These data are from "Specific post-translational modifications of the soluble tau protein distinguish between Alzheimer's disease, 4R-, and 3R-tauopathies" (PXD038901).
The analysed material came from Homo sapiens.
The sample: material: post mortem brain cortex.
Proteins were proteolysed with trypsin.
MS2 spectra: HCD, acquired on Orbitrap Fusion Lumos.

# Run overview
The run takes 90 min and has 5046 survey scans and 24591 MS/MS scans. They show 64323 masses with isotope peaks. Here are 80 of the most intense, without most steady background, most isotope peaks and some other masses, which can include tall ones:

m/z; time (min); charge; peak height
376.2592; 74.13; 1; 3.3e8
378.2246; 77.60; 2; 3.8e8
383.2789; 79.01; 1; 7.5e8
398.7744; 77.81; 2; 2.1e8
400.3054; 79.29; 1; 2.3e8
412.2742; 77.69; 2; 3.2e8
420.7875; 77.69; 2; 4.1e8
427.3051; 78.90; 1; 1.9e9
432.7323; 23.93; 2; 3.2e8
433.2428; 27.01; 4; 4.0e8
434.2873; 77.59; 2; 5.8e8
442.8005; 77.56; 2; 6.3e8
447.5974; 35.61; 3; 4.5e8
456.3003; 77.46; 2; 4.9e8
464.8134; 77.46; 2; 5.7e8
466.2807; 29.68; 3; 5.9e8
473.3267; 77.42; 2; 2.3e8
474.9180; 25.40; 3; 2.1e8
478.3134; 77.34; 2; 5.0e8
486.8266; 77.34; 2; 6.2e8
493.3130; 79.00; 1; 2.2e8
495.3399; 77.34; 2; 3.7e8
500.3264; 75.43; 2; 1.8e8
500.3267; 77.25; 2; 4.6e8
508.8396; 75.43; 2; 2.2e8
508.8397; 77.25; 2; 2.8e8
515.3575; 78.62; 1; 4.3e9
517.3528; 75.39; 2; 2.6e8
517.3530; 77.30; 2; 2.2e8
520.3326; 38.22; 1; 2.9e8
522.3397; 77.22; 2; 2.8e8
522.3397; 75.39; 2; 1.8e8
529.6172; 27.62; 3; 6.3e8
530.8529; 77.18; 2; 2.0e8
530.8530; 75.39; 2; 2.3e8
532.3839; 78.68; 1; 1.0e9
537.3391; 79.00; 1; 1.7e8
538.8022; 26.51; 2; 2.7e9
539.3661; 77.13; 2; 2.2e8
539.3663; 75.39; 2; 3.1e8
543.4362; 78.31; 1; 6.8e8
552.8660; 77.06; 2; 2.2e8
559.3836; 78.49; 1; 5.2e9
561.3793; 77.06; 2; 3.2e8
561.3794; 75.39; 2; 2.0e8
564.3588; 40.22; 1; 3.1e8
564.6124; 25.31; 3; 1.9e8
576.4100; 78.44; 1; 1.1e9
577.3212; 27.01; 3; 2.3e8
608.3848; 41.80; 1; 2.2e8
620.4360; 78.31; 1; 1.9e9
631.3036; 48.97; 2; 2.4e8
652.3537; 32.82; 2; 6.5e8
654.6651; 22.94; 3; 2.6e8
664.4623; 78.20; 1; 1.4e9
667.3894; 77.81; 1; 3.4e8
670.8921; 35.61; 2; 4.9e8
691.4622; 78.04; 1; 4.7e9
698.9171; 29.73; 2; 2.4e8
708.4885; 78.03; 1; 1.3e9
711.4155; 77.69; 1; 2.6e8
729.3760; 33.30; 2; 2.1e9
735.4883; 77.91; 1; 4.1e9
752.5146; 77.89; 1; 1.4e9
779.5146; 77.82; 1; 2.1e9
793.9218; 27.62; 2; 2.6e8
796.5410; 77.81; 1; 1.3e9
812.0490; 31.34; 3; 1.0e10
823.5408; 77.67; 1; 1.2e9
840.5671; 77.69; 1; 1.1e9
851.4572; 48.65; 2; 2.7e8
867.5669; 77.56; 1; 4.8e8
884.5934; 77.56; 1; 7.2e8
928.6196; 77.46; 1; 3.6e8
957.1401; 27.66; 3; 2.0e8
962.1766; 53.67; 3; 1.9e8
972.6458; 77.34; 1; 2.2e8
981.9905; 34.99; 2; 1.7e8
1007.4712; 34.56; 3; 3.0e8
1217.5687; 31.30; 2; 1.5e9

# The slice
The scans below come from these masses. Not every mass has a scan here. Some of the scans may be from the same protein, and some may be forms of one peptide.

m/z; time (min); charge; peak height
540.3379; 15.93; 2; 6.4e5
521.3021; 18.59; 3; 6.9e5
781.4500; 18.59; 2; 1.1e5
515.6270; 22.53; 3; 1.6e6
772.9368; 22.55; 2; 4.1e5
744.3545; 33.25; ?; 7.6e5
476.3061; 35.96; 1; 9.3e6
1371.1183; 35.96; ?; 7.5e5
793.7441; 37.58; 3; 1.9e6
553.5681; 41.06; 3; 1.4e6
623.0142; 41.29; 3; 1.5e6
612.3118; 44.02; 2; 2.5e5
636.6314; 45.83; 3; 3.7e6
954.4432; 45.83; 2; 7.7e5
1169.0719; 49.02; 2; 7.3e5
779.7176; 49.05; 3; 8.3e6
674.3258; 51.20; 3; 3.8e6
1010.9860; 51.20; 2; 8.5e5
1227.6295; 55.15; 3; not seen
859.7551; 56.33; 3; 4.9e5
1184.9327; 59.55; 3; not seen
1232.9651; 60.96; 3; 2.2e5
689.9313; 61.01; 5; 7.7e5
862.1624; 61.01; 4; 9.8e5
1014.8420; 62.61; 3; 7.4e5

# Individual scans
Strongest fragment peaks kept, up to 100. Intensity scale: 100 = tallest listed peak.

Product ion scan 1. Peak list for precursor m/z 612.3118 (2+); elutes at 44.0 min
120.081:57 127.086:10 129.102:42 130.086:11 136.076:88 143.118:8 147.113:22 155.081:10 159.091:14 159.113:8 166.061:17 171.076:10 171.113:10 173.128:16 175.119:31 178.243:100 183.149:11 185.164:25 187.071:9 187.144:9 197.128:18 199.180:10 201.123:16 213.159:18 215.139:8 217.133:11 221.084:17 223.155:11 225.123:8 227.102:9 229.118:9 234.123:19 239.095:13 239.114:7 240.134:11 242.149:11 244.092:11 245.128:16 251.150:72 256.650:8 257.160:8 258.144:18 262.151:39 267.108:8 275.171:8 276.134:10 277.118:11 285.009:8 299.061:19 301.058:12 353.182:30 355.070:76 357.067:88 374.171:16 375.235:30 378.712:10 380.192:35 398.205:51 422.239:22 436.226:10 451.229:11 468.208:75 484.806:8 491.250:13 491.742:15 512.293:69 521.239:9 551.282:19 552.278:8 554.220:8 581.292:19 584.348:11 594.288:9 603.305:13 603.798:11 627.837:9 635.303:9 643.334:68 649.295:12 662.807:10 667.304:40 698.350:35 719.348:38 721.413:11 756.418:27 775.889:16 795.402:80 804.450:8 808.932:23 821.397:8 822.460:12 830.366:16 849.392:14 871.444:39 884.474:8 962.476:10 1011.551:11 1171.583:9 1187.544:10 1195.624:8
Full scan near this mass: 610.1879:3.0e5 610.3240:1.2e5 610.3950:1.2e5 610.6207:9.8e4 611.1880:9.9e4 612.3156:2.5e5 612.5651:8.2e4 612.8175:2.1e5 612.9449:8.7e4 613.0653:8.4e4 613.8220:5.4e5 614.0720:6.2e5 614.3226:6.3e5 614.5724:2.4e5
Peptide: [-17.0265]-QLQDLMHISR (99%)
From: a variant or close relative of 85/88 kDa calcium-independent phospholipase A2 (PLA2G6, O60733)
Peak identities:
175.119,y(1)
197.128,a(2)
225.123,b(2)
262.151,y(2)
353.182,b(3)
375.235,y(3)
378.712,y(6)^2+
436.226,y(7)^2+
468.208,b(4)
491.250,y(8)-H2O^2+
491.742,y(8)-NH3^2+
512.293,y(4)
581.292,b(5)
603.305,precursor-H2O^2+
603.798,precursor-NH3^2+
643.334,y(5)
756.418,y(6)
821.397,a(7)
849.392,b(7)
871.444,y(7)
962.476,b(8)

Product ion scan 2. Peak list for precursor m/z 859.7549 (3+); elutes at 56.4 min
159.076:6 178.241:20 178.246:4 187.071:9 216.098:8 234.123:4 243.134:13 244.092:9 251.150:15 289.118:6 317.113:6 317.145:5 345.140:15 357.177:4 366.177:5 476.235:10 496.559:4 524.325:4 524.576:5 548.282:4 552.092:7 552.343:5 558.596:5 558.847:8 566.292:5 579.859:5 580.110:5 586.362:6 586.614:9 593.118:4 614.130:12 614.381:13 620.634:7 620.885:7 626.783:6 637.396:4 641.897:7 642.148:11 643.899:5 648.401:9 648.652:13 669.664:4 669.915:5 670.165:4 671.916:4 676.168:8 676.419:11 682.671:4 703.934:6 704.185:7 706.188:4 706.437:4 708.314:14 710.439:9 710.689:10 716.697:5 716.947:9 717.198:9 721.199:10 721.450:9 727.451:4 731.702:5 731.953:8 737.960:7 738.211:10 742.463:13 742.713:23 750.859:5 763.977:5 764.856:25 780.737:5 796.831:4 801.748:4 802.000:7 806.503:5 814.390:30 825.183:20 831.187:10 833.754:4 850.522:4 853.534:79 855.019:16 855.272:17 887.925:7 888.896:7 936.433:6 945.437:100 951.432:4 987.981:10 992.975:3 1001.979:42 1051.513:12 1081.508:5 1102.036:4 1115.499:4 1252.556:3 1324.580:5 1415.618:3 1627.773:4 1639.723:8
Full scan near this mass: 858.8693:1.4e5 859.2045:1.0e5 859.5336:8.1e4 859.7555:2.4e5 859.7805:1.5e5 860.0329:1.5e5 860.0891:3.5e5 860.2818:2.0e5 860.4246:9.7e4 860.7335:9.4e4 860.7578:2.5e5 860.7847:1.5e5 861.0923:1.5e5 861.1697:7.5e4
Peptide: LHDSISEEGFHYLVFDLVTGGEL (99%)
From: Calcium/calmodulin-dependent protein kinase type II subunit beta (CAMK2B, Q13554) (or a close relative)
Peak identities:
216.098,int TGG
243.134,y(2)-H2O
244.092,int GGE
251.150,b(2)
345.140,int TGGE
357.177,y(4)-H2O
366.177,b(3)
476.235,y(5)
548.282,b(5)-H2O
566.292,b(5)
626.783,b(11)^2+
708.314,b(12)^2+
764.856,b(13)^2+
814.390,b(14)^2+
887.925,b(15)^2+
936.433,b(16)-H2O^2+
945.437,b(16)^2+
992.975,b(17)-H2O^2+
1001.979,b(17)^2+
1051.513,b(18)^2+
1102.036,b(19)^2+
1115.499,b(10)
1252.556,b(11)
1415.618,b(12)
1627.773,b(14)

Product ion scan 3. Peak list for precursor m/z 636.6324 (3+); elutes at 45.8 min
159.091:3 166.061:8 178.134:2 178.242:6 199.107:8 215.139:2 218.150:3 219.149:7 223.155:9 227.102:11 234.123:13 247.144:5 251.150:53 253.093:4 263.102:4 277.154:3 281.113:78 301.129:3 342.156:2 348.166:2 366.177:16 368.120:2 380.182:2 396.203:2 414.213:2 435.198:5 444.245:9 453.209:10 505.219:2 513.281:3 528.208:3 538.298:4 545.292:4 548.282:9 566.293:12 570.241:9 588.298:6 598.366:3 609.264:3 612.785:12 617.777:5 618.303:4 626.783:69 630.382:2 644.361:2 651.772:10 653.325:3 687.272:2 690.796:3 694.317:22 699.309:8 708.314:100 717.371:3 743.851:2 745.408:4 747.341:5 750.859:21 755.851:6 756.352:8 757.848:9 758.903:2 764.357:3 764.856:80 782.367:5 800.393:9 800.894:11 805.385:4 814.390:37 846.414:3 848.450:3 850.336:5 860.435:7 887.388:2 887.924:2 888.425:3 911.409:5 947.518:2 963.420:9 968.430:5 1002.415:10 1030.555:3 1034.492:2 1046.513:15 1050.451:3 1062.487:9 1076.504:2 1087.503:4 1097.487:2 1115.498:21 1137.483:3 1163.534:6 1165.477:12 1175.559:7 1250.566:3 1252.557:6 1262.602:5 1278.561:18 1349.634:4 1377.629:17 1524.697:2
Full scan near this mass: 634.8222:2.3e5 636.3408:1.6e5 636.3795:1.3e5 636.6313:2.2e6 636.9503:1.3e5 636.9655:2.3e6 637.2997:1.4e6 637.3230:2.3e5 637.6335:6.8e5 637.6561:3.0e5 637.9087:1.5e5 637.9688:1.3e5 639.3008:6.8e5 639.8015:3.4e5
Against scan 2, the neutral mass is about 669.37 Da lighter. Recurring here: that scan's b(5), b(10), b(11), b(11)^2+, b(12)^2+, b(13)^2+, b(14)^2+ and b(15)^2+.
Peptide: LHDSISEEGFHYLVFD (99%)
From: Calcium/calmodulin-dependent protein kinase type II subunit beta (CAMK2B, Q13554) (or a close relative)
Peak identities:
219.149,int VF-CO
223.155,a(2)
247.144,int VF
251.150,b(2)
253.093,int HD
263.102,y(2)-H2O
277.154,int YL
281.113,y(2)
301.129,int HY
342.156,int GFH
348.166,b(3)-H2O
366.177,b(3)
380.182,y(3)
414.213,int HYL
435.198,b(4)-H2O
453.209,b(4)
505.219,int GFHY
513.281,int HYLV
538.298,a(5)
548.282,b(5)-H2O
566.293,b(5)
617.777,b(11)-H2O^2+
626.783,b(11)^2+
653.325,b(6)
699.309,b(12)-H2O^2+
708.314,b(12)^2+
755.851,b(13)-H2O^2+
756.352,b(13)-H2O^2+ isotope
764.357,b(7)-H2O
764.856,b(13)^2+
782.367,b(7)
805.385,b(14)-H2O^2+
814.390,b(14)^2+
887.924,b(15)^2+
888.425,b(15)^2+ isotope
911.409,b(8)
968.430,b(9)
1087.503,a(10)
1097.487,b(10)-H2O
1115.498,b(10)
1252.557,b(11)
1524.697,y(13)-H2O

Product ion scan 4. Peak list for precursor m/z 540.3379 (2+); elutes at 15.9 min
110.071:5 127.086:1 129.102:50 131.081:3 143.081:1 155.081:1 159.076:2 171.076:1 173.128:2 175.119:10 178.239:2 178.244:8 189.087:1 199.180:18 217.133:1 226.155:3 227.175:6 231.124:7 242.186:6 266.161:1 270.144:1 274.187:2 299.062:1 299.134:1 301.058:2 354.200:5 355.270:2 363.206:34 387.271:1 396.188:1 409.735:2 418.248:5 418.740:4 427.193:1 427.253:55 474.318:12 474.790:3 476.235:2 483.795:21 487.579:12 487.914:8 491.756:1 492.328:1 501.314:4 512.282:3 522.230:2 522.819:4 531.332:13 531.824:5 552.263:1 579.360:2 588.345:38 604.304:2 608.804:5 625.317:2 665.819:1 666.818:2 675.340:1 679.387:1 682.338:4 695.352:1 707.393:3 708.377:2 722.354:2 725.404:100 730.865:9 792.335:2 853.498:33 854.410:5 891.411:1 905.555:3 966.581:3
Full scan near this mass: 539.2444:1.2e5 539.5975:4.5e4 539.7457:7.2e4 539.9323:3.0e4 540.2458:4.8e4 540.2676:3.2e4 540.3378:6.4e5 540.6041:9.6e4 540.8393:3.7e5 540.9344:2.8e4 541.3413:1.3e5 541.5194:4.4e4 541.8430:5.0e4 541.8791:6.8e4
Peptide: LLKHSNIVR (99%)
From: Calcium/calmodulin-dependent protein kinase type II subunit beta (CAMK2B, Q13554)
Peak identities:
110.071,imm. H
175.119,y(1)
199.180,a(2)
227.175,b(2)
242.186,int LK
266.161,int KH
274.187,y(2)
354.200,y(6)-H2O^2+
355.270,b(3)
363.206,y(6)^2+
387.271,y(3)
418.248,y(7)-H2O^2+
418.740,y(7)-NH3^2+
427.253,y(7)^2+
474.318,b(4)-H2O
474.790,y(8)-H2O^2+
483.795,y(8)^2+
492.328,b(4)
501.314,y(4)
531.332,precursor-H2O^2+
531.824,precursor-NH3^2+
579.360,b(5)
588.345,y(5)
707.393,y(6)-H2O
708.377,y(6)-NH3
725.404,y(6)
853.498,y(7)
905.555,b(8)
966.581,y(8)

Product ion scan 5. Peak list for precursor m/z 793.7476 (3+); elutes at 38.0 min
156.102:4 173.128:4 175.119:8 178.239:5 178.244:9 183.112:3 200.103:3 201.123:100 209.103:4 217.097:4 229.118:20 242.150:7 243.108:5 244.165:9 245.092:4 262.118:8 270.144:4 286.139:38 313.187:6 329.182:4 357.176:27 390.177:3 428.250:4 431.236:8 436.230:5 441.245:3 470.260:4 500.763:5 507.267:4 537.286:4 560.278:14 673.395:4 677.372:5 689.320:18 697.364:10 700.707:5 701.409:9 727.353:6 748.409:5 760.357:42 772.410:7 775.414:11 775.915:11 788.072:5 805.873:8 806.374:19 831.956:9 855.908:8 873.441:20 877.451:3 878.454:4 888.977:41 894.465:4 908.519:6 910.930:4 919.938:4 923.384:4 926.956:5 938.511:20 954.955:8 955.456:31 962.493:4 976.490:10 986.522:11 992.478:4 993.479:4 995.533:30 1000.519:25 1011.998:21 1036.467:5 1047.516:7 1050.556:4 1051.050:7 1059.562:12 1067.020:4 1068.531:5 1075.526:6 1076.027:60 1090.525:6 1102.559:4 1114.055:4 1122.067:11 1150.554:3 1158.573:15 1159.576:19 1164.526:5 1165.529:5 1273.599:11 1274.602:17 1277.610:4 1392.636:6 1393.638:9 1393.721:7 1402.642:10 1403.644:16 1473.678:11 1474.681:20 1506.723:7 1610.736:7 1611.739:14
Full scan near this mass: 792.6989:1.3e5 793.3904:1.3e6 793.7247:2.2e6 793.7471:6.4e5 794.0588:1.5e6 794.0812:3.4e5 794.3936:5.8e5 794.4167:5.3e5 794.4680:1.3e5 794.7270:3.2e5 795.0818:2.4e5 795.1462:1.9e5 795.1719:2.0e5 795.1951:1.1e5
Peptide: FNQNVNLRPPAQPSDQLVWR (99%)
From: 85/88 kDa calcium-independent phospholipase A2 (PLA2G6, O60733)
Peak identities:
175.119,y(1)
245.092,b(2)-NH3
262.118,b(2)
357.176,int DQL
390.177,b(3)
441.245,int NVNL
500.763,y(8)^2+
697.364,y(12)^2+
701.409,y(5)
775.414,y(13)^2+
775.915,y(13)^2+ isotope
788.072,precursor-NH3^3+
831.956,y(14)^2+
888.977,y(15)^2+
938.511,y(16)^2+
986.522,b(8)
995.533,y(17)^2+
1000.519,y(8)
1050.556,y(18)-H2O^2+
1051.050,y(18)-NH3^2+
1059.562,y(18)^2+
1393.721,y(12)

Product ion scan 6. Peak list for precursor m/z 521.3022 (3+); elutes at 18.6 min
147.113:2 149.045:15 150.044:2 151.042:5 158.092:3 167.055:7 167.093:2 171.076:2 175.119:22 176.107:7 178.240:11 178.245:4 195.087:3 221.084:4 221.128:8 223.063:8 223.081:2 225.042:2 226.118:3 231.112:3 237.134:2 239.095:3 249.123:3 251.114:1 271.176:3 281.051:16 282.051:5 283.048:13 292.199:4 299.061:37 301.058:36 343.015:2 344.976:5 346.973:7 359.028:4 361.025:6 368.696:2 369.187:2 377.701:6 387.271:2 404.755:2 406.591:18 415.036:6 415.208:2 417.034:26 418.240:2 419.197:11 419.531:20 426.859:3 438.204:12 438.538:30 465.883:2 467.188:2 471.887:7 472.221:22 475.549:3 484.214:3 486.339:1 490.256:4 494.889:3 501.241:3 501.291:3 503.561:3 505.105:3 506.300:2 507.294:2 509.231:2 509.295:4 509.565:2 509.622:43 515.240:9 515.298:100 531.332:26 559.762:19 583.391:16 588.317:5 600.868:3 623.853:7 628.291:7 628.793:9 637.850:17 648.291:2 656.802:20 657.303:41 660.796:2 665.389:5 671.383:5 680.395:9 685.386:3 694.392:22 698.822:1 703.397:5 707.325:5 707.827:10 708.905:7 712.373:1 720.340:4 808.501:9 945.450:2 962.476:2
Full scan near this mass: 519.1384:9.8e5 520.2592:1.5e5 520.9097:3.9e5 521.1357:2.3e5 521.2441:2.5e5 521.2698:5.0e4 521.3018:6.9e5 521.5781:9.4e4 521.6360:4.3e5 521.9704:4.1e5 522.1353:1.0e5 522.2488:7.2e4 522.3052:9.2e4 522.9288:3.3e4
Peptide: QSERPRPQPVVLR (99%)
From: Ras/Rap GTPase-activating protein SynGAP (SYNGAP1, Q96PV0)
Peak identities:
158.092,y(1)-NH3
175.119,y(1)
271.176,y(2)-NH3
292.199,y(5)^2+
368.696,b(6)-H2O^2+
369.187,b(6)-NH3^2+
377.701,b(6)^2+
387.271,y(3)
404.755,y(7)^2+
406.591,y(10)^3+
484.214,b(4)-NH3
486.339,y(4)
490.256,b(8)^2+
501.241,b(4)
515.298,precursor-H2O^3+
531.332,y(9)^2+
583.391,y(5)
588.317,b(10)^2+
600.868,y(10)-NH3^2+
637.850,b(11)^2+
665.389,y(11)-NH3^2+
685.386,b(12)-H2O^2+
694.392,b(12)^2+
708.905,y(12)-NH3^2+
808.501,y(7)
962.476,b(8)-NH3

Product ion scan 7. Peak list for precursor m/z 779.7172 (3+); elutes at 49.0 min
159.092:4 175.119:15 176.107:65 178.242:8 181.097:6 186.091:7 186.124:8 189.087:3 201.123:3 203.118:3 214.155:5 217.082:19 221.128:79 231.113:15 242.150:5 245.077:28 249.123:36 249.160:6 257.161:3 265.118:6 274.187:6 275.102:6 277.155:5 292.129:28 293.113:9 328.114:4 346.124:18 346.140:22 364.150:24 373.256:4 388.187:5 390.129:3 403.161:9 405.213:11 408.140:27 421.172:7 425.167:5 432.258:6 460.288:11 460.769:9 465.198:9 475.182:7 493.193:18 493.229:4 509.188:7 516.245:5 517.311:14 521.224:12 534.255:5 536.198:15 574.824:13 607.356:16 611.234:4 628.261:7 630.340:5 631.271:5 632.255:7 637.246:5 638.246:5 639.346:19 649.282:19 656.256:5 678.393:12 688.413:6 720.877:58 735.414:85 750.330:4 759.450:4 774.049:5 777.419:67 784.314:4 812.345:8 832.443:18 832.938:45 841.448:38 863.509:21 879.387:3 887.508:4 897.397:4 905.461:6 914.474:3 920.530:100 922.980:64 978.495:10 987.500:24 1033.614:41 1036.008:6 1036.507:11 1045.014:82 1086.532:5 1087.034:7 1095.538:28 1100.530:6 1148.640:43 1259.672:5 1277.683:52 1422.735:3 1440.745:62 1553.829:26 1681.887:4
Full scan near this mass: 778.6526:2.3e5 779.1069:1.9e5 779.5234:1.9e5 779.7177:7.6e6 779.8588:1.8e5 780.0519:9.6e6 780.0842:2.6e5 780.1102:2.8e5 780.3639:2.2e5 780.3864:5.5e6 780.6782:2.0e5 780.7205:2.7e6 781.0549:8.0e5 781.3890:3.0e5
Peptide: FTDEYQLYEDIGKGAFSVVR (99%)
From: Calcium/calmodulin-dependent protein kinase type II subunit beta (CAMK2B, Q13554)
Peak identities:
175.119,y(1)
186.124,int GK
189.087,int TD-CO
214.155,int QL-CO
217.082,int TD
221.128,a(2)
231.113,b(2)-H2O
242.150,int QL
245.077,int DE
249.123,b(2)
249.160,int LY-CO
257.161,y(2)-NH3
265.118,int EY-CO
274.187,y(2)
275.102,int EY-H2O
277.155,int LY
292.129,int YQ
293.113,int EY
328.114,int TDE-H2O
346.124,int TDE
346.140,b(3)-H2O
364.150,b(3)
373.256,y(3)
390.129,int DEY-H2O
403.161,int EYQ-H2O
405.213,int YQL
408.140,int DEY
421.172,int EYQ
432.258,y(8)^2+
460.288,y(4)
460.769,y(9)^2+
465.198,a(4)
475.182,b(4)-H2O
493.193,b(4)
509.188,int TDEY
517.311,y(10)^2+
521.224,int LYED
534.255,int EYQL
536.198,int DEYQ
574.824,y(11)^2+
607.356,y(5)
628.261,a(5)
630.340,y(12)-H2O^2+
638.246,b(5)-H2O
639.346,y(12)^2+
656.256,b(5)
678.393,y(6)
720.877,y(13)^2+
735.414,y(7)
774.049,precursor-NH3^3+
777.419,y(14)^2+
784.314,b(6)
832.443,y(15)-H2O^2+
832.938,y(15)-NH3^2+
841.448,y(15)^2+
863.509,y(8)
879.387,b(7)-H2O
897.397,b(7)
914.474,y(16)-NH3^2+
920.530,y(9)
922.980,y(16)^2+
978.495,y(17)-H2O^2+
987.500,y(17)^2+
1033.614,y(10)
1036.008,y(18)-H2O^2+
1036.507,y(18)-NH3^2+
1045.014,y(18)^2+
1086.532,y(19)-H2O^2+
1087.034,y(19)-NH3^2+
1095.538,y(19)^2+
1148.640,y(11)
1259.672,y(12)-H2O
1277.683,y(12)
1422.735,y(13)-H2O
1440.745,y(13)
1553.829,y(14)
1681.887,y(15)

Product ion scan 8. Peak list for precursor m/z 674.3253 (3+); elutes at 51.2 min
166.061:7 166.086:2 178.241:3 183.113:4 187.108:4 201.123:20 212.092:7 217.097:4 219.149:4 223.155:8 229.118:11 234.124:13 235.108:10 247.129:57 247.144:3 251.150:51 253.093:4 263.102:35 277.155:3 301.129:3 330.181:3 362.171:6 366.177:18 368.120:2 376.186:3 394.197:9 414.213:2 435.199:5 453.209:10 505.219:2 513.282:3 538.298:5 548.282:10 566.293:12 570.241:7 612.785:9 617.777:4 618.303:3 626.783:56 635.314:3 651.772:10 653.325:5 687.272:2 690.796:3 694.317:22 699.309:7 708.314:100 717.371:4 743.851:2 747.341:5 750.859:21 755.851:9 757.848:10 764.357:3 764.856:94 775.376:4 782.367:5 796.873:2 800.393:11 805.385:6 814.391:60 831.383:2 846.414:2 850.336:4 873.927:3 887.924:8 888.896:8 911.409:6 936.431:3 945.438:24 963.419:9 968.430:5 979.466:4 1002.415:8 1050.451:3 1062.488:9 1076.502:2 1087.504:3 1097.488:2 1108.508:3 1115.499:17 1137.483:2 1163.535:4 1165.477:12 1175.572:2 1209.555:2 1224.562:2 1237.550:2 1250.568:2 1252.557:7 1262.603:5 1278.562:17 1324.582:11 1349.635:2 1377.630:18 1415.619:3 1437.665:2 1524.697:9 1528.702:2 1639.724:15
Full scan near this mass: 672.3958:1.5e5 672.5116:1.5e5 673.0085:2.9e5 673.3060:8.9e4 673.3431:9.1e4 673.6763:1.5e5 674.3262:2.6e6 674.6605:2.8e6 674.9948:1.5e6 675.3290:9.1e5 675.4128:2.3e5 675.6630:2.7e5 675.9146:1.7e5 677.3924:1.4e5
Compared with scan 3, this peptide measures about 113.08 Da heavier. Recurring here: scan 3's b(9), b(10), b(11), b(11)^2+, b(12)^2+, b(13)^2+, b(14)^2+ and b(15)^2+. Moved by the same mass: that scan's y(2) to 394.197 (y(3) here).
Peptide: LHDSISEEGFHYLVFDL (99%)
From: Calcium/calmodulin-dependent protein kinase type II subunit beta (CAMK2B, Q13554) (or a close relative)
Peak identities:
183.113,int SI-H2O
201.123,int SI
219.149,int VF-CO
223.155,a(2)
229.118,y(2)-H2O
235.108,int FD-CO
247.129,y(2)
247.144,int VF
251.150,b(2)
253.093,int HD
263.102,int FD
277.155,int YL
301.129,int HY
362.171,int VFD
366.177,b(3)
376.186,y(3)-H2O
394.197,y(3)
414.213,int HYL
435.199,b(4)-H2O
453.209,b(4)
505.219,int GFHY
513.282,int HYLV
538.298,a(5)
548.282,b(5)-H2O
566.293,b(5)
617.777,b(11)-H2O^2+
626.783,b(11)^2+
635.314,b(6)-H2O
653.325,b(6)
699.309,b(12)-H2O^2+
708.314,b(12)^2+
755.851,b(13)-H2O^2+
764.357,b(7)-H2O
764.856,b(13)^2+
782.367,b(7)
805.385,b(14)-H2O^2+
814.391,b(14)^2+
887.924,b(15)^2+
911.409,b(8)
936.431,b(16)-H2O^2+
945.438,b(16)^2+
968.430,b(9)
1087.504,a(10)
1097.488,b(10)-H2O
1115.499,b(10)
1224.562,a(11)
1252.557,b(11)
1415.619,b(12)
1437.665,y(12)-H2O
1528.702,b(13)

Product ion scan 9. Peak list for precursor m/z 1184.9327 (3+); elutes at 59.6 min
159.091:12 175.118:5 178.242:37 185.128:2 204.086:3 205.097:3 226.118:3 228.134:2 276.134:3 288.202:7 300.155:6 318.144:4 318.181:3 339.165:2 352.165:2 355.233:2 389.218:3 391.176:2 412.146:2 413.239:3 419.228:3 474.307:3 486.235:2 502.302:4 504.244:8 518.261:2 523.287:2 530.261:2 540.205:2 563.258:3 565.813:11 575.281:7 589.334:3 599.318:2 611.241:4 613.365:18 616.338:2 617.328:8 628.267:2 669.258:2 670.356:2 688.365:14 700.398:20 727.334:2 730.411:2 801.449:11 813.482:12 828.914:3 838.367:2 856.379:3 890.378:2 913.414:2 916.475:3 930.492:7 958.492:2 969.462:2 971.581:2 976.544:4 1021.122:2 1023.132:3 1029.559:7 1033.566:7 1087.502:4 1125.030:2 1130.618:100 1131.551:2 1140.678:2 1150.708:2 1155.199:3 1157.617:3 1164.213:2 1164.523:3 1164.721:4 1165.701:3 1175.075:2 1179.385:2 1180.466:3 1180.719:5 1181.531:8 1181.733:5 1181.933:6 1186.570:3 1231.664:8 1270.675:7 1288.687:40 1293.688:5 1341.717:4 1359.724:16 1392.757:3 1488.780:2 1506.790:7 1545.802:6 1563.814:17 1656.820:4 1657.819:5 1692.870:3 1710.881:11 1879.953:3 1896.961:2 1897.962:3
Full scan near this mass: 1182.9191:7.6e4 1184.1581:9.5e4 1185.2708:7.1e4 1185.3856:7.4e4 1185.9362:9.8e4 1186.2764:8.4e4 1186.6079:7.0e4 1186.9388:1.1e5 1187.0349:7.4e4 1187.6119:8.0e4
Peptide: LADFGLAIEVQGDQQAWFGFAGTPGYLSPEVLR (99%)
From: Calcium/calmodulin-dependent protein kinase type II subunit beta (CAMK2B, Q13554) (or a close relative)
Peak identities:
159.091,imm. W
175.118,y(1)
185.128,b(2)
205.097,int FG
228.134,int VQ
276.134,int GFA
288.202,y(2)
300.155,b(3)
318.144,int PGY
318.181,int FGL
352.165,int FGF
355.233,int GLAI
389.218,int FGLA
391.176,int WFG
413.239,int AIEV
486.235,b(5)-H2O
504.244,b(5)
518.261,int PGYLS
565.813,y(10)^2+
589.334,a(6)
599.318,b(6)-H2O
613.365,y(5)
616.338,y(11)^2+
617.328,b(6)
670.356,b(7)-H2O
688.365,b(7)
700.398,y(6)
801.449,b(8)
813.482,y(7)
930.492,b(9)
976.544,y(8)
1029.559,b(10)
1033.566,y(9)
1130.618,y(10)
1157.617,b(11)
1231.664,y(11)
1270.675,y(12)-H2O
1288.687,y(12)
1341.717,y(13)-H2O
1359.724,y(13)
1488.780,y(14)-H2O
1506.790,y(14)
1545.802,y(15)-H2O
1563.814,y(15)
1656.820,b(16)
1657.819,b(16) isotope
1692.870,y(16)-H2O
1710.881,y(16)
1896.961,y(17)
1897.962,y(17) isotope

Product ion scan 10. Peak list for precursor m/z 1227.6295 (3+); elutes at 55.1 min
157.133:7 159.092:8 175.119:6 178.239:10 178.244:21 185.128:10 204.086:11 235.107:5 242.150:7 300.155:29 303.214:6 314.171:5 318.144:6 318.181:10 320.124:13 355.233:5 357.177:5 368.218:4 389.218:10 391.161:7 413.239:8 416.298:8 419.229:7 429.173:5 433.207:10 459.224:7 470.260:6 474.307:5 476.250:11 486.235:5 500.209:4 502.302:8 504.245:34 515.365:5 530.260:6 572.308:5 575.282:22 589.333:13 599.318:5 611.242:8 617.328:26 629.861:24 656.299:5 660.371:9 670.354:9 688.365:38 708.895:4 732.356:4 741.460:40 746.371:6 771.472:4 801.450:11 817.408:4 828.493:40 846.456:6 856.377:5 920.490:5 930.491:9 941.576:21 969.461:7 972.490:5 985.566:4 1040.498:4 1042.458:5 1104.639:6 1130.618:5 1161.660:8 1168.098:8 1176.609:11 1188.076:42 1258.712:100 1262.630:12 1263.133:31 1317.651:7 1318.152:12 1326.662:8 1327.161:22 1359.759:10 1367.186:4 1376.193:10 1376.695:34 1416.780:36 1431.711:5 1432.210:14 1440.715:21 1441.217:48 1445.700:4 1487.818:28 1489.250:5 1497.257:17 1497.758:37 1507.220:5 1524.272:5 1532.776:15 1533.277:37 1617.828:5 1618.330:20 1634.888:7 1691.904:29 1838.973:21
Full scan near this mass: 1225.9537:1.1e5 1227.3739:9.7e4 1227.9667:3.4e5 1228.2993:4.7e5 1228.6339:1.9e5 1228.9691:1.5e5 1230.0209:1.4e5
Against scan 9, the neutral mass is about 128.09 Da heavier. Shared peaks include scan 9's b(2), b(3), b(5), b(6), b(7), b(8) and b(9). Shifted by that mass: that scan's y(1) to 303.214 (y(2) here), y(2) to 416.298 (y(3) here), y(5) to 741.460 (y(6) here), y(6) to 828.493 (y(7) here), y(7) to 941.576 (y(8) here).
Peptide: LADFGLAIEVQGDQQAWFGFAGTPGYLSPEVLRK (99%)
From: Calcium/calmodulin-dependent protein kinase type II subunit beta (CAMK2B, Q13554) (or a close relative)
Peak identities:
157.133,a(2)
159.092,imm. W
185.128,b(2)
242.150,int GLA
300.155,b(3)
303.214,y(2)
314.171,int AIE
318.144,int PGY
318.181,int FGL
320.124,int DFG
355.233,int GLAI
357.177,int EVQ
389.218,int FGLA
391.161,int ADFG
413.239,int AIEV
416.298,y(3)
429.173,int QGDQ
433.207,int DFGL
470.260,int IEVQ
476.250,a(5)
486.235,b(5)-H2O
504.245,b(5)
515.365,y(4)
589.333,a(6)
599.318,b(6)-H2O
617.328,b(6)
629.861,y(11)^2+
660.371,a(7)
670.354,b(7)-H2O
688.365,b(7)
708.895,y(13)^2+
741.460,y(6)
801.450,b(8)
828.493,y(7)
846.456,y(16)^2+
930.491,b(9)
941.576,y(8)
1104.639,y(9)
1161.660,y(10)
1168.098,y(21)-NH3^2+
1176.609,y(21)^2+
1258.712,y(11)
1262.630,y(23)^2+
1263.133,y(23)^2+ isotope
1317.651,y(24)-H2O^2+
1318.152,y(24)-NH3^2+
1326.662,y(24)^2+
1327.161,y(24)^2+ isotope
1359.759,y(12)
1367.186,y(25)-H2O^2+
1376.193,y(25)^2+
1416.780,y(13)
1431.711,y(26)-H2O^2+
1432.210,y(26)-NH3^2+
1440.715,y(26)^2+
1441.217,y(26)^2+ isotope
1487.818,y(14)
1497.257,y(27)^2+
1497.758,y(27)^2+ isotope
1524.272,y(28)-NH3^2+
1532.776,y(28)^2+
1533.277,y(28)^2+ isotope
1617.828,y(30)^2+
1634.888,y(15)
1691.904,y(16)
1838.973,y(17)

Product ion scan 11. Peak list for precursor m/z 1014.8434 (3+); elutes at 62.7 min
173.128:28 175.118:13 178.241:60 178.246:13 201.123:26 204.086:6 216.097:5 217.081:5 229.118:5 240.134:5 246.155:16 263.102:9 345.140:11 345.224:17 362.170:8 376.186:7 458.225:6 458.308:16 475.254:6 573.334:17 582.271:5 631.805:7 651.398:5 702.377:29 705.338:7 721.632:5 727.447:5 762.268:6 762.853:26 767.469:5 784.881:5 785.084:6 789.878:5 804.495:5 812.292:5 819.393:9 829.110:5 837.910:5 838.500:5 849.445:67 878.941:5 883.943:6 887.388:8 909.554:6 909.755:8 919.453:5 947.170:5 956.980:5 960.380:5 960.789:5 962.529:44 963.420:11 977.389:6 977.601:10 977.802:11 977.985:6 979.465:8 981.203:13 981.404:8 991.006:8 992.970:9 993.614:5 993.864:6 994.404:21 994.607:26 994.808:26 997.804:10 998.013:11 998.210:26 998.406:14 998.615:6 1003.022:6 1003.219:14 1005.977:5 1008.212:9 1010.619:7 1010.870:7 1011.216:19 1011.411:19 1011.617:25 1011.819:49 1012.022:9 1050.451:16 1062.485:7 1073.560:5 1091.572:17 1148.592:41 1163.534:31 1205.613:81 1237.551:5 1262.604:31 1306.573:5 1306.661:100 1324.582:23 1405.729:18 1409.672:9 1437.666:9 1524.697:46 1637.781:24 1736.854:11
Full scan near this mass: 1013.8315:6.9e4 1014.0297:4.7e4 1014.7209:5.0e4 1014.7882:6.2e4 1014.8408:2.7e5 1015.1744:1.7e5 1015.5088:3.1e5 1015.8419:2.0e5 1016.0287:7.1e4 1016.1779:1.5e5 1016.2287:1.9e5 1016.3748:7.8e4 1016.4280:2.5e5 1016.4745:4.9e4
Peptide: SISEEGFHYLVFDLVTGGELFEDIVAR (99%)
From: Calcium/calmodulin-dependent protein kinase type II subunit beta (CAMK2B, Q13554) (or a close relative)
Peak identities:
173.128,a(2)
175.118,y(1)
201.123,b(2)
216.097,int TGG
217.081,int SE
229.118,int DL
246.155,y(2)
263.102,int FD
345.140,int TGGE
345.224,y(3)
362.170,int VFD
376.186,int FDL
458.308,y(4)
475.254,int LVFD
573.334,y(5)
582.271,b(10)^2+
631.805,b(11)^2+
702.377,y(6)
705.338,b(12)^2+
762.853,b(13)^2+
819.393,b(14)^2+
849.445,y(7)
887.388,b(8)
919.453,b(16)^2+
962.529,y(8)
1050.451,b(9)
1073.560,y(9)-H2O
1091.572,y(9)
1148.592,y(10)
1163.534,b(10)
1205.613,y(11)
1262.604,b(11)
1306.661,y(12)
1405.729,y(13)
1409.672,b(12)
1524.697,b(13)
1637.781,b(14)
1736.854,b(15)

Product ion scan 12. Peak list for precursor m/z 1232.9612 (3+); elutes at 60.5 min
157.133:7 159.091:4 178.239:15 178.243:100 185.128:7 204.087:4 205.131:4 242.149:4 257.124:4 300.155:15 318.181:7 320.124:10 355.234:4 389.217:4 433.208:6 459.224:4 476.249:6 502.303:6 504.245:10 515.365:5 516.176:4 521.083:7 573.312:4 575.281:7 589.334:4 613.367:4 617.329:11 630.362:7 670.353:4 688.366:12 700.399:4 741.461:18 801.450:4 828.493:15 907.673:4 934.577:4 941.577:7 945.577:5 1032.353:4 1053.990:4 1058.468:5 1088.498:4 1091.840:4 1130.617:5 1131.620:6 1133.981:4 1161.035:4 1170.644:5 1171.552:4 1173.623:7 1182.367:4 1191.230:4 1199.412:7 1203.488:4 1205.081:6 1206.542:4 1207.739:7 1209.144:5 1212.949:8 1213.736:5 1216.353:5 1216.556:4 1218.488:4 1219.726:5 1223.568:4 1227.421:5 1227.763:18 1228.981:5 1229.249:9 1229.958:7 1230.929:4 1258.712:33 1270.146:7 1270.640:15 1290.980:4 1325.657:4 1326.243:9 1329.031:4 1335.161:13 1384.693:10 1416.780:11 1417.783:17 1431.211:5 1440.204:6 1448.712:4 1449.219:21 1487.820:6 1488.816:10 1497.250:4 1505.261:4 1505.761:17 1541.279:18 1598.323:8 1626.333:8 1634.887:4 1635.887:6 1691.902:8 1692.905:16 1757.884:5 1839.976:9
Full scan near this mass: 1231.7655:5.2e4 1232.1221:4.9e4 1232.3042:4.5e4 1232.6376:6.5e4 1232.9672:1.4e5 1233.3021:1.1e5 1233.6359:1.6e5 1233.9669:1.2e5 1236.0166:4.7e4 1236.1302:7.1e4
Peptide: LADFGLAIEVQGDQQAW[+15.9949]FGFAGTPGYLSPEVLRK (35%)
From: Calcium/calmodulin-dependent protein kinase type II subunit beta (CAMK2B, Q13554) (or a close relative), if the peptide is right
Peak identities:
157.133,a(2)
159.091,imm. W
185.128,b(2)
242.149,int GLA
300.155,b(3)
318.181,int FGL
320.124,int DFG
355.234,int GLAI
389.217,int FGLA
433.208,int DFGL
476.249,a(5)
504.245,b(5)
515.365,y(4)
589.334,a(6)
617.329,b(6)
670.353,b(7)-H2O
688.366,b(7)
741.461,y(6)
801.450,b(8)
828.493,y(7)
941.577,y(8)
1258.712,y(11)
1270.640,y(23)^2+
1325.657,y(24)-H2O^2+
1416.780,y(13)
1417.783,y(13) isotope
1440.204,y(26)-NH3^2+
1448.712,y(26)^2+
1487.820,y(14)
1505.261,y(27)^2+
1634.887,y(15)
1635.887,y(15) isotope
1691.902,y(16)
1692.905,y(16) isotope

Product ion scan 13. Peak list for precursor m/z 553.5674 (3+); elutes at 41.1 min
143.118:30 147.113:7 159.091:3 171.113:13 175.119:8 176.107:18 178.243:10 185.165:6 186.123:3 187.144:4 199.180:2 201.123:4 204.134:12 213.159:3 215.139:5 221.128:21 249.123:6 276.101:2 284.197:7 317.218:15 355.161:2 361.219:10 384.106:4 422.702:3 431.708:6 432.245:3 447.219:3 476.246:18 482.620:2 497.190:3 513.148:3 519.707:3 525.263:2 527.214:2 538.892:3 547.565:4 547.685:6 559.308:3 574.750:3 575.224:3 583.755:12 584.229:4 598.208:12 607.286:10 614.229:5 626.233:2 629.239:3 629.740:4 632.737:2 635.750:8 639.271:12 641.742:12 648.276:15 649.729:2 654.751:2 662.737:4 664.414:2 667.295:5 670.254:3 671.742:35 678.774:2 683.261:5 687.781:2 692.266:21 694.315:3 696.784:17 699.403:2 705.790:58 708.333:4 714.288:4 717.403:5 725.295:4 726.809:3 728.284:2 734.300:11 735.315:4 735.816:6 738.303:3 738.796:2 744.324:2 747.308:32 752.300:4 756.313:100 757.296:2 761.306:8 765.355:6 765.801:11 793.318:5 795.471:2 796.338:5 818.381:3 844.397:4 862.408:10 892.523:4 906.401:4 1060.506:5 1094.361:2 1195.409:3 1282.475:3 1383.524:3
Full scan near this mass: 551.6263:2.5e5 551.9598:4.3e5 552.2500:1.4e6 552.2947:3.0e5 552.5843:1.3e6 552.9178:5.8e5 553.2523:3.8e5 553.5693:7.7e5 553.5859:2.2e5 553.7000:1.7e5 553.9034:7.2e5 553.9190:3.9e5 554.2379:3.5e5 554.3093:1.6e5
Compared with scan 7, the neutral mass is about 678.45 Da lighter. Shared peaks include scan 7's b(2). Moved by the same mass, divided by the ion's charge: scan 7's y(16)^2+ to 583.755 (y(9)^2+ here), y(17)^2+ to 648.276 (y(10)^2+ here), y(18)^2+ to 705.790 (y(11)^2+ here), y(19)^2+ to 756.313 (y(12)^2+ here).
Peptide: FTDEYQLYEDIGK, carrying a calcium ion in place of two protons (+37.947 Da) at an undetermined site (90%)
From: Calcium/calmodulin-dependent protein kinase type II subunit beta (CAMK2B, Q13554)
Peak identities:
147.113,y(1)
186.123,y(2)-H2O
204.134,y(2)
221.128,a(2)
249.123,b(2)
317.218,y(3)
432.245,y(4)
547.565,precursor-H2O^3+
574.750,y(9)-H2O^2+
583.755,y(9)^2+
639.271,y(10)-H2O^2+
648.276,y(10)^2+
696.784,y(11)-H2O^2+
705.790,y(11)^2+
747.308,y(12)-H2O^2+
756.313,y(12)^2+

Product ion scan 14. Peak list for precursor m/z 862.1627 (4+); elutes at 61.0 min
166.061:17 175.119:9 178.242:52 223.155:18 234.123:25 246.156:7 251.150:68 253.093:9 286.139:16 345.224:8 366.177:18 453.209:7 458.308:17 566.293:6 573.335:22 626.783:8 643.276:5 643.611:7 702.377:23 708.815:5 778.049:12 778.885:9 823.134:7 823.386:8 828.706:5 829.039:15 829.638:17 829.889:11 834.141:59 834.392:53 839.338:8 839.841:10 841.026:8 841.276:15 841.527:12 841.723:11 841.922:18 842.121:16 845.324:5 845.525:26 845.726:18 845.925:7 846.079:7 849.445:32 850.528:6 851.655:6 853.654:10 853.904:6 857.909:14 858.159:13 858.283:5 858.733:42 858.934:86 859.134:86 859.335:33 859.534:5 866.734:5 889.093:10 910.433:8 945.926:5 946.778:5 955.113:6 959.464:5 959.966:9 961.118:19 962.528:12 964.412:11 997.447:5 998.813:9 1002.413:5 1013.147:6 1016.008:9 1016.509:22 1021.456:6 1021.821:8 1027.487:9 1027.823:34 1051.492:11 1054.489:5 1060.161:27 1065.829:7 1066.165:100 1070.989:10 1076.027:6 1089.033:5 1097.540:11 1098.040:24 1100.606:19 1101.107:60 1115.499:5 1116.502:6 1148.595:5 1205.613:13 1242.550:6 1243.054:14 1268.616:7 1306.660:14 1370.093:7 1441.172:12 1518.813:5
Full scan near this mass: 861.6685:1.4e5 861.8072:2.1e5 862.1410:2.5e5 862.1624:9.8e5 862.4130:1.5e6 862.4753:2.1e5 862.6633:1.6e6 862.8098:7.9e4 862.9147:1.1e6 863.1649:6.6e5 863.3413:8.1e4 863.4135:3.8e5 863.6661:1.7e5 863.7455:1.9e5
Relative to scan 11, the neutral mass is about 403.11 Da heavier. Shared peaks include that scan's y(4), y(5), y(6), y(7), y(8), y(10), y(11) and y(12). Shifted by that mass, divided by the ion's charge: scan 11's b(13)^2+ to 964.412 (b(16)^2+ here).
Peptide: LHDSISEEGFHYLVFDLVTGGELFEDIVAR + a calcium ion in place of two protons (+37.947 Da) (site open) (90%)
From: Calcium/calmodulin-dependent protein kinase type II subunit beta (CAMK2B, Q13554) (or a close relative)
Peak identities:
175.119,y(1)
223.155,a(2)
246.156,y(2)
251.150,b(2)
345.224,y(3)
366.177,b(3)
453.209,b(4)
458.308,y(4)
566.293,b(5)
573.335,y(5)
626.783,b(11)^2+
643.276,b(16)^3+
643.611,b(16)^3+ isotope
702.377,y(6)
828.706,b(22)^3+
829.039,b(22)^3+ isotope
849.445,y(7)
857.909,precursor-NH3^4+
858.159,precursor-NH3^4+ isotope
959.464,y(17)^2+
959.966,y(17)^2+ isotope
962.528,y(8)
964.412,b(16)^2+
1016.008,y(18)^2+
1027.487,y(27)^3+
1065.829,y(28)^3+
1089.033,y(19)-NH3^2+
1097.540,y(19)^2+
1098.040,y(19)^2+ isotope
1115.499,b(10)
1116.502,b(10) isotope
1148.595,y(10)
1205.613,y(11)
1242.550,b(22)^2+
1243.054,b(22)^2+ isotope
1306.660,y(12)
1518.813,y(14)

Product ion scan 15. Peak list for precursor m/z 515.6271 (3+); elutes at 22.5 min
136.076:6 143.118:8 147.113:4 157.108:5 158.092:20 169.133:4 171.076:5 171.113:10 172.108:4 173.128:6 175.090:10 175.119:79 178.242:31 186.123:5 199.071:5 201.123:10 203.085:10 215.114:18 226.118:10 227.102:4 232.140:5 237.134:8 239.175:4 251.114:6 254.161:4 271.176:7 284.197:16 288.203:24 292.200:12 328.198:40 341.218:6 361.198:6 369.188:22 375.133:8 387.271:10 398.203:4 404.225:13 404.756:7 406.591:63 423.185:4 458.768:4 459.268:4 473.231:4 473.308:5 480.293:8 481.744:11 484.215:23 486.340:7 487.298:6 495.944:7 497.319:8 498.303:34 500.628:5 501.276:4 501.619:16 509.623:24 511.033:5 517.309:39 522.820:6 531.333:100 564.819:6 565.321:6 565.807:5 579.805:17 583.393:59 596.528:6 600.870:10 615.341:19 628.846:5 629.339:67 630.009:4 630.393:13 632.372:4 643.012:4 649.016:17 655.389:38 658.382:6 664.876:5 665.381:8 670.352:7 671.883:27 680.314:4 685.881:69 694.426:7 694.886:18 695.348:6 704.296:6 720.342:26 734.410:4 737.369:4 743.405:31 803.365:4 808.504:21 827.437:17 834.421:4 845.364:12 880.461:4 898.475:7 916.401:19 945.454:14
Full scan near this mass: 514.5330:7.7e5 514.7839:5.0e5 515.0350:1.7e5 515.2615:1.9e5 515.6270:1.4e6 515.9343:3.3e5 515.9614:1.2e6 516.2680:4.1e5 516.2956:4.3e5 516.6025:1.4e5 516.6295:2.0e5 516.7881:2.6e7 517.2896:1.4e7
Against scan 6, this peptide measures about 17.03 Da lighter. Shared peaks include that scan's y(3), y(4), y(5), y(5)^2+, y(7), y(7)^2+, y(9)^2+ and y(10)^3+. Moved by the same mass, divided by the ion's charge: that scan's b(4) to 484.215, b(6)^2+ to 369.188, b(8)^2+ to 481.744, b(10)^2+ to 579.805, b(11)^2+ to 629.339.
Peptide: [-17.0265]-QSERPRPQPVVLR (99%)
From: Ras/Rap GTPase-activating protein SynGAP (SYNGAP1, Q96PV0)
Peak identities:
157.108,y(1)-H2O
158.092,y(1)-NH3
171.076,a(2)
175.119,y(1)
199.071,b(2)
226.118,int PQ
254.161,int RP
271.176,y(2)-NH3
288.203,y(2)
292.200,y(5)^2+
369.188,b(6)^2+
387.271,y(3)
404.756,y(7)^2+
406.591,y(10)^3+
473.231,b(8)-NH3^2+
481.744,b(8)^2+
484.215,b(4)
486.340,y(4)
509.623,precursor-H2O^3+
522.820,y(9)-NH3^2+
531.333,y(9)^2+
579.805,b(10)^2+
583.393,y(5)
600.870,y(10)-NH3^2+
629.339,b(11)^2+
685.881,b(12)^2+
694.426,y(6)-NH3
720.342,b(6)-NH3
737.369,b(6)
808.504,y(7)
834.421,b(7)
945.454,b(8)-NH3

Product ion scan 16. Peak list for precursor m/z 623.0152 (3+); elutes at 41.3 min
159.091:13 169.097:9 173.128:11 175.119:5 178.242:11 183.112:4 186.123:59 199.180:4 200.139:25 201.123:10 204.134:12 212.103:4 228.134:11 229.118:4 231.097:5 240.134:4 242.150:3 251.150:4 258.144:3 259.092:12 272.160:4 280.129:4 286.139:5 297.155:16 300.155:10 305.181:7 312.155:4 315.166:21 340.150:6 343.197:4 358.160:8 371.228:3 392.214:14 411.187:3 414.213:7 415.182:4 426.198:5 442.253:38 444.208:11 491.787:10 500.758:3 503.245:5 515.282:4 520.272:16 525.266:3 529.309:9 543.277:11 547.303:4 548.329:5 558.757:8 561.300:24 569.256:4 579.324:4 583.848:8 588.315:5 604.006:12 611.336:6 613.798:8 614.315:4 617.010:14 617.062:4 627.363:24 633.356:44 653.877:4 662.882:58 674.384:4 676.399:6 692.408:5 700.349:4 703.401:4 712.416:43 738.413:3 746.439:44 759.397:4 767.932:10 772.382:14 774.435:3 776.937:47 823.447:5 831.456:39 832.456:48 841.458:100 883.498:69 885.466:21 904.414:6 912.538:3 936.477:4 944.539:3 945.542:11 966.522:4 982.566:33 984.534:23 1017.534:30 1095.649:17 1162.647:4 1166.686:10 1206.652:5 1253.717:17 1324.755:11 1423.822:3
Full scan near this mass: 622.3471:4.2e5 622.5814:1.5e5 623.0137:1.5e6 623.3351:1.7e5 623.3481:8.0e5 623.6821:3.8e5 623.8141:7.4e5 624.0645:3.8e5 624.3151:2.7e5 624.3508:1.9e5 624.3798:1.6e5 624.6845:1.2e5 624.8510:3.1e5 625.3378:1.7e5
Peptide: GKEEVASALVHILQSTGK (99%)
From: Ras/Rap GTPase-activating protein SynGAP (SYNGAP1, Q96PV0)
Peak identities:
169.097,b(2)-NH3
186.123,b(2)
201.123,int EV-CO
204.134,y(2)
229.118,int EV
231.097,int EE-CO
240.134,int KE-H2O
242.150,int LQ
251.150,int HI
258.144,int KE
259.092,int EE
272.160,int SAL
297.155,b(3)-H2O
300.155,int EVA
305.181,y(3)
315.166,b(3)
340.150,int EEV-H2O
343.197,int ASAL
358.160,int EEV
371.228,int SALV
392.214,y(4)
426.198,b(4)-H2O
442.253,y(8)^2+
444.208,b(4)
491.787,y(9)^2+
503.245,y(5)-NH3
515.282,a(5)
520.272,y(5)
525.266,b(5)-H2O
543.277,b(5)
548.329,y(10)^2+
561.300,b(11)^2+
583.848,y(11)^2+
604.006,y(17)^3+
614.315,b(6)
617.010,precursor-H2O^3+
627.363,y(12)^2+
633.356,y(6)
653.877,y(13)-H2O^2+
662.882,y(13)^2+
674.384,b(13)^2+
712.416,y(14)^2+
738.413,b(14)^2+
746.439,y(7)
767.932,y(15)-H2O^2+
772.382,b(8)
776.937,y(15)^2+
823.447,b(16)-H2O^2+
832.456,b(16)^2+
841.458,y(16)^2+
883.498,y(8)
885.466,b(9)
966.522,b(10)-H2O
982.566,y(9)
984.534,b(10)
1095.649,y(10)
1166.686,y(11)
1253.717,y(12)
1324.755,y(13)
1423.822,y(14)

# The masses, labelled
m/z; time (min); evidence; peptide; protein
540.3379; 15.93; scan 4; LLKHSNIVR; CAMK2B
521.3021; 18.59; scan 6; QSERPRPQPVVLR; SYNGAP1
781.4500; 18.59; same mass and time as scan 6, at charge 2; QSERPRPQPVVLR; SYNGAP1
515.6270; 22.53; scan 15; [-17.0265]-QSERPRPQPVVLR; SYNGAP1
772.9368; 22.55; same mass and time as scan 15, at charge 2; [-17.0265]-QSERPRPQPVVLR; SYNGAP1
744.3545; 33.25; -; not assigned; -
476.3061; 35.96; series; likely an ethoxylated polymer, in a series with steps of C2H4O; -
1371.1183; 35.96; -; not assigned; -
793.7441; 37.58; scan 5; FNQNVNLRPPAQPSDQLVWR; PLA2G6
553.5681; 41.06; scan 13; FTDEYQLYEDIGK + a calcium ion in place of two protons (+37.947 Da) (site open); CAMK2B
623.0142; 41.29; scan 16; GKEEVASALVHILQSTGK; SYNGAP1
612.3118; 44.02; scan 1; [-17.0265]-QLQDLMHISR; a variant or close relative of PLA2G6
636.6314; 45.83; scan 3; LHDSISEEGFHYLVFD; CAMK2B (or a close relative)
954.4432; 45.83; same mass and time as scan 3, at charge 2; LHDSISEEGFHYLVFD; CAMK2B (or a close relative)
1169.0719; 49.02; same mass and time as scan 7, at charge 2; FTDEYQLYEDIGKGAFSVVR; CAMK2B
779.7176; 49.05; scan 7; FTDEYQLYEDIGKGAFSVVR; CAMK2B
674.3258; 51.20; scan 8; LHDSISEEGFHYLVFDL; CAMK2B (or a close relative)
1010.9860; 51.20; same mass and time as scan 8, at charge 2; LHDSISEEGFHYLVFDL; CAMK2B (or a close relative)
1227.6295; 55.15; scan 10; LADFGLAIEVQGDQQAWFGFAGTPGYLSPEVLRK; CAMK2B (or a close relative)
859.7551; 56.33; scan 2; LHDSISEEGFHYLVFDLVTGGEL; CAMK2B (or a close relative)
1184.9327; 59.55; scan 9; LADFGLAIEVQGDQQAWFGFAGTPGYLSPEVLR; CAMK2B (or a close relative)
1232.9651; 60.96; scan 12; LADFGLAIEVQGDQQAW[+15.9949]FGFAGTPGYLSPEVLRK (only a guess); CAMK2B (or a close relative), if the peptide is right
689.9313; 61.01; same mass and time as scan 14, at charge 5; LHDSISEEGFHYLVFDLVTGGELFEDIVAR plus a calcium ion in place of two protons (+37.947 Da), site not determined; CAMK2B (or a close relative)
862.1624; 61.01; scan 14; LHDSISEEGFHYLVFDLVTGGELFEDIVAR plus a calcium ion in place of two protons (+37.947 Da), site not determined; CAMK2B (or a close relative)
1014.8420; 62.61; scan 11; SISEEGFHYLVFDLVTGGELFEDIVAR; CAMK2B (or a close relative)

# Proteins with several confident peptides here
- Scans 1 and 5: 2 peptides of 85/88 kDa calcium-independent phospholipase A2 (PLA2G6, O60733) or of its close relatives.
- Scans 2, 3, 4, 7, 8, 9, 10, 11, 13 and 14: 10 peptides of Calcium/calmodulin-dependent protein kinase type II subunit beta (CAMK2B, Q13554). These scans cover residues 10-29, 67-105 and 155-188 of its 666 residues. 7 of the peptides could also come from a close relative. Scan 12 may belong here too.
- Scans 6, 15 and 16: 2 peptides of Ras/Rap GTPase-activating protein SynGAP (SYNGAP1, Q96PV0). These scans cover residues 443-460 and 737-749 of its 1343 residues.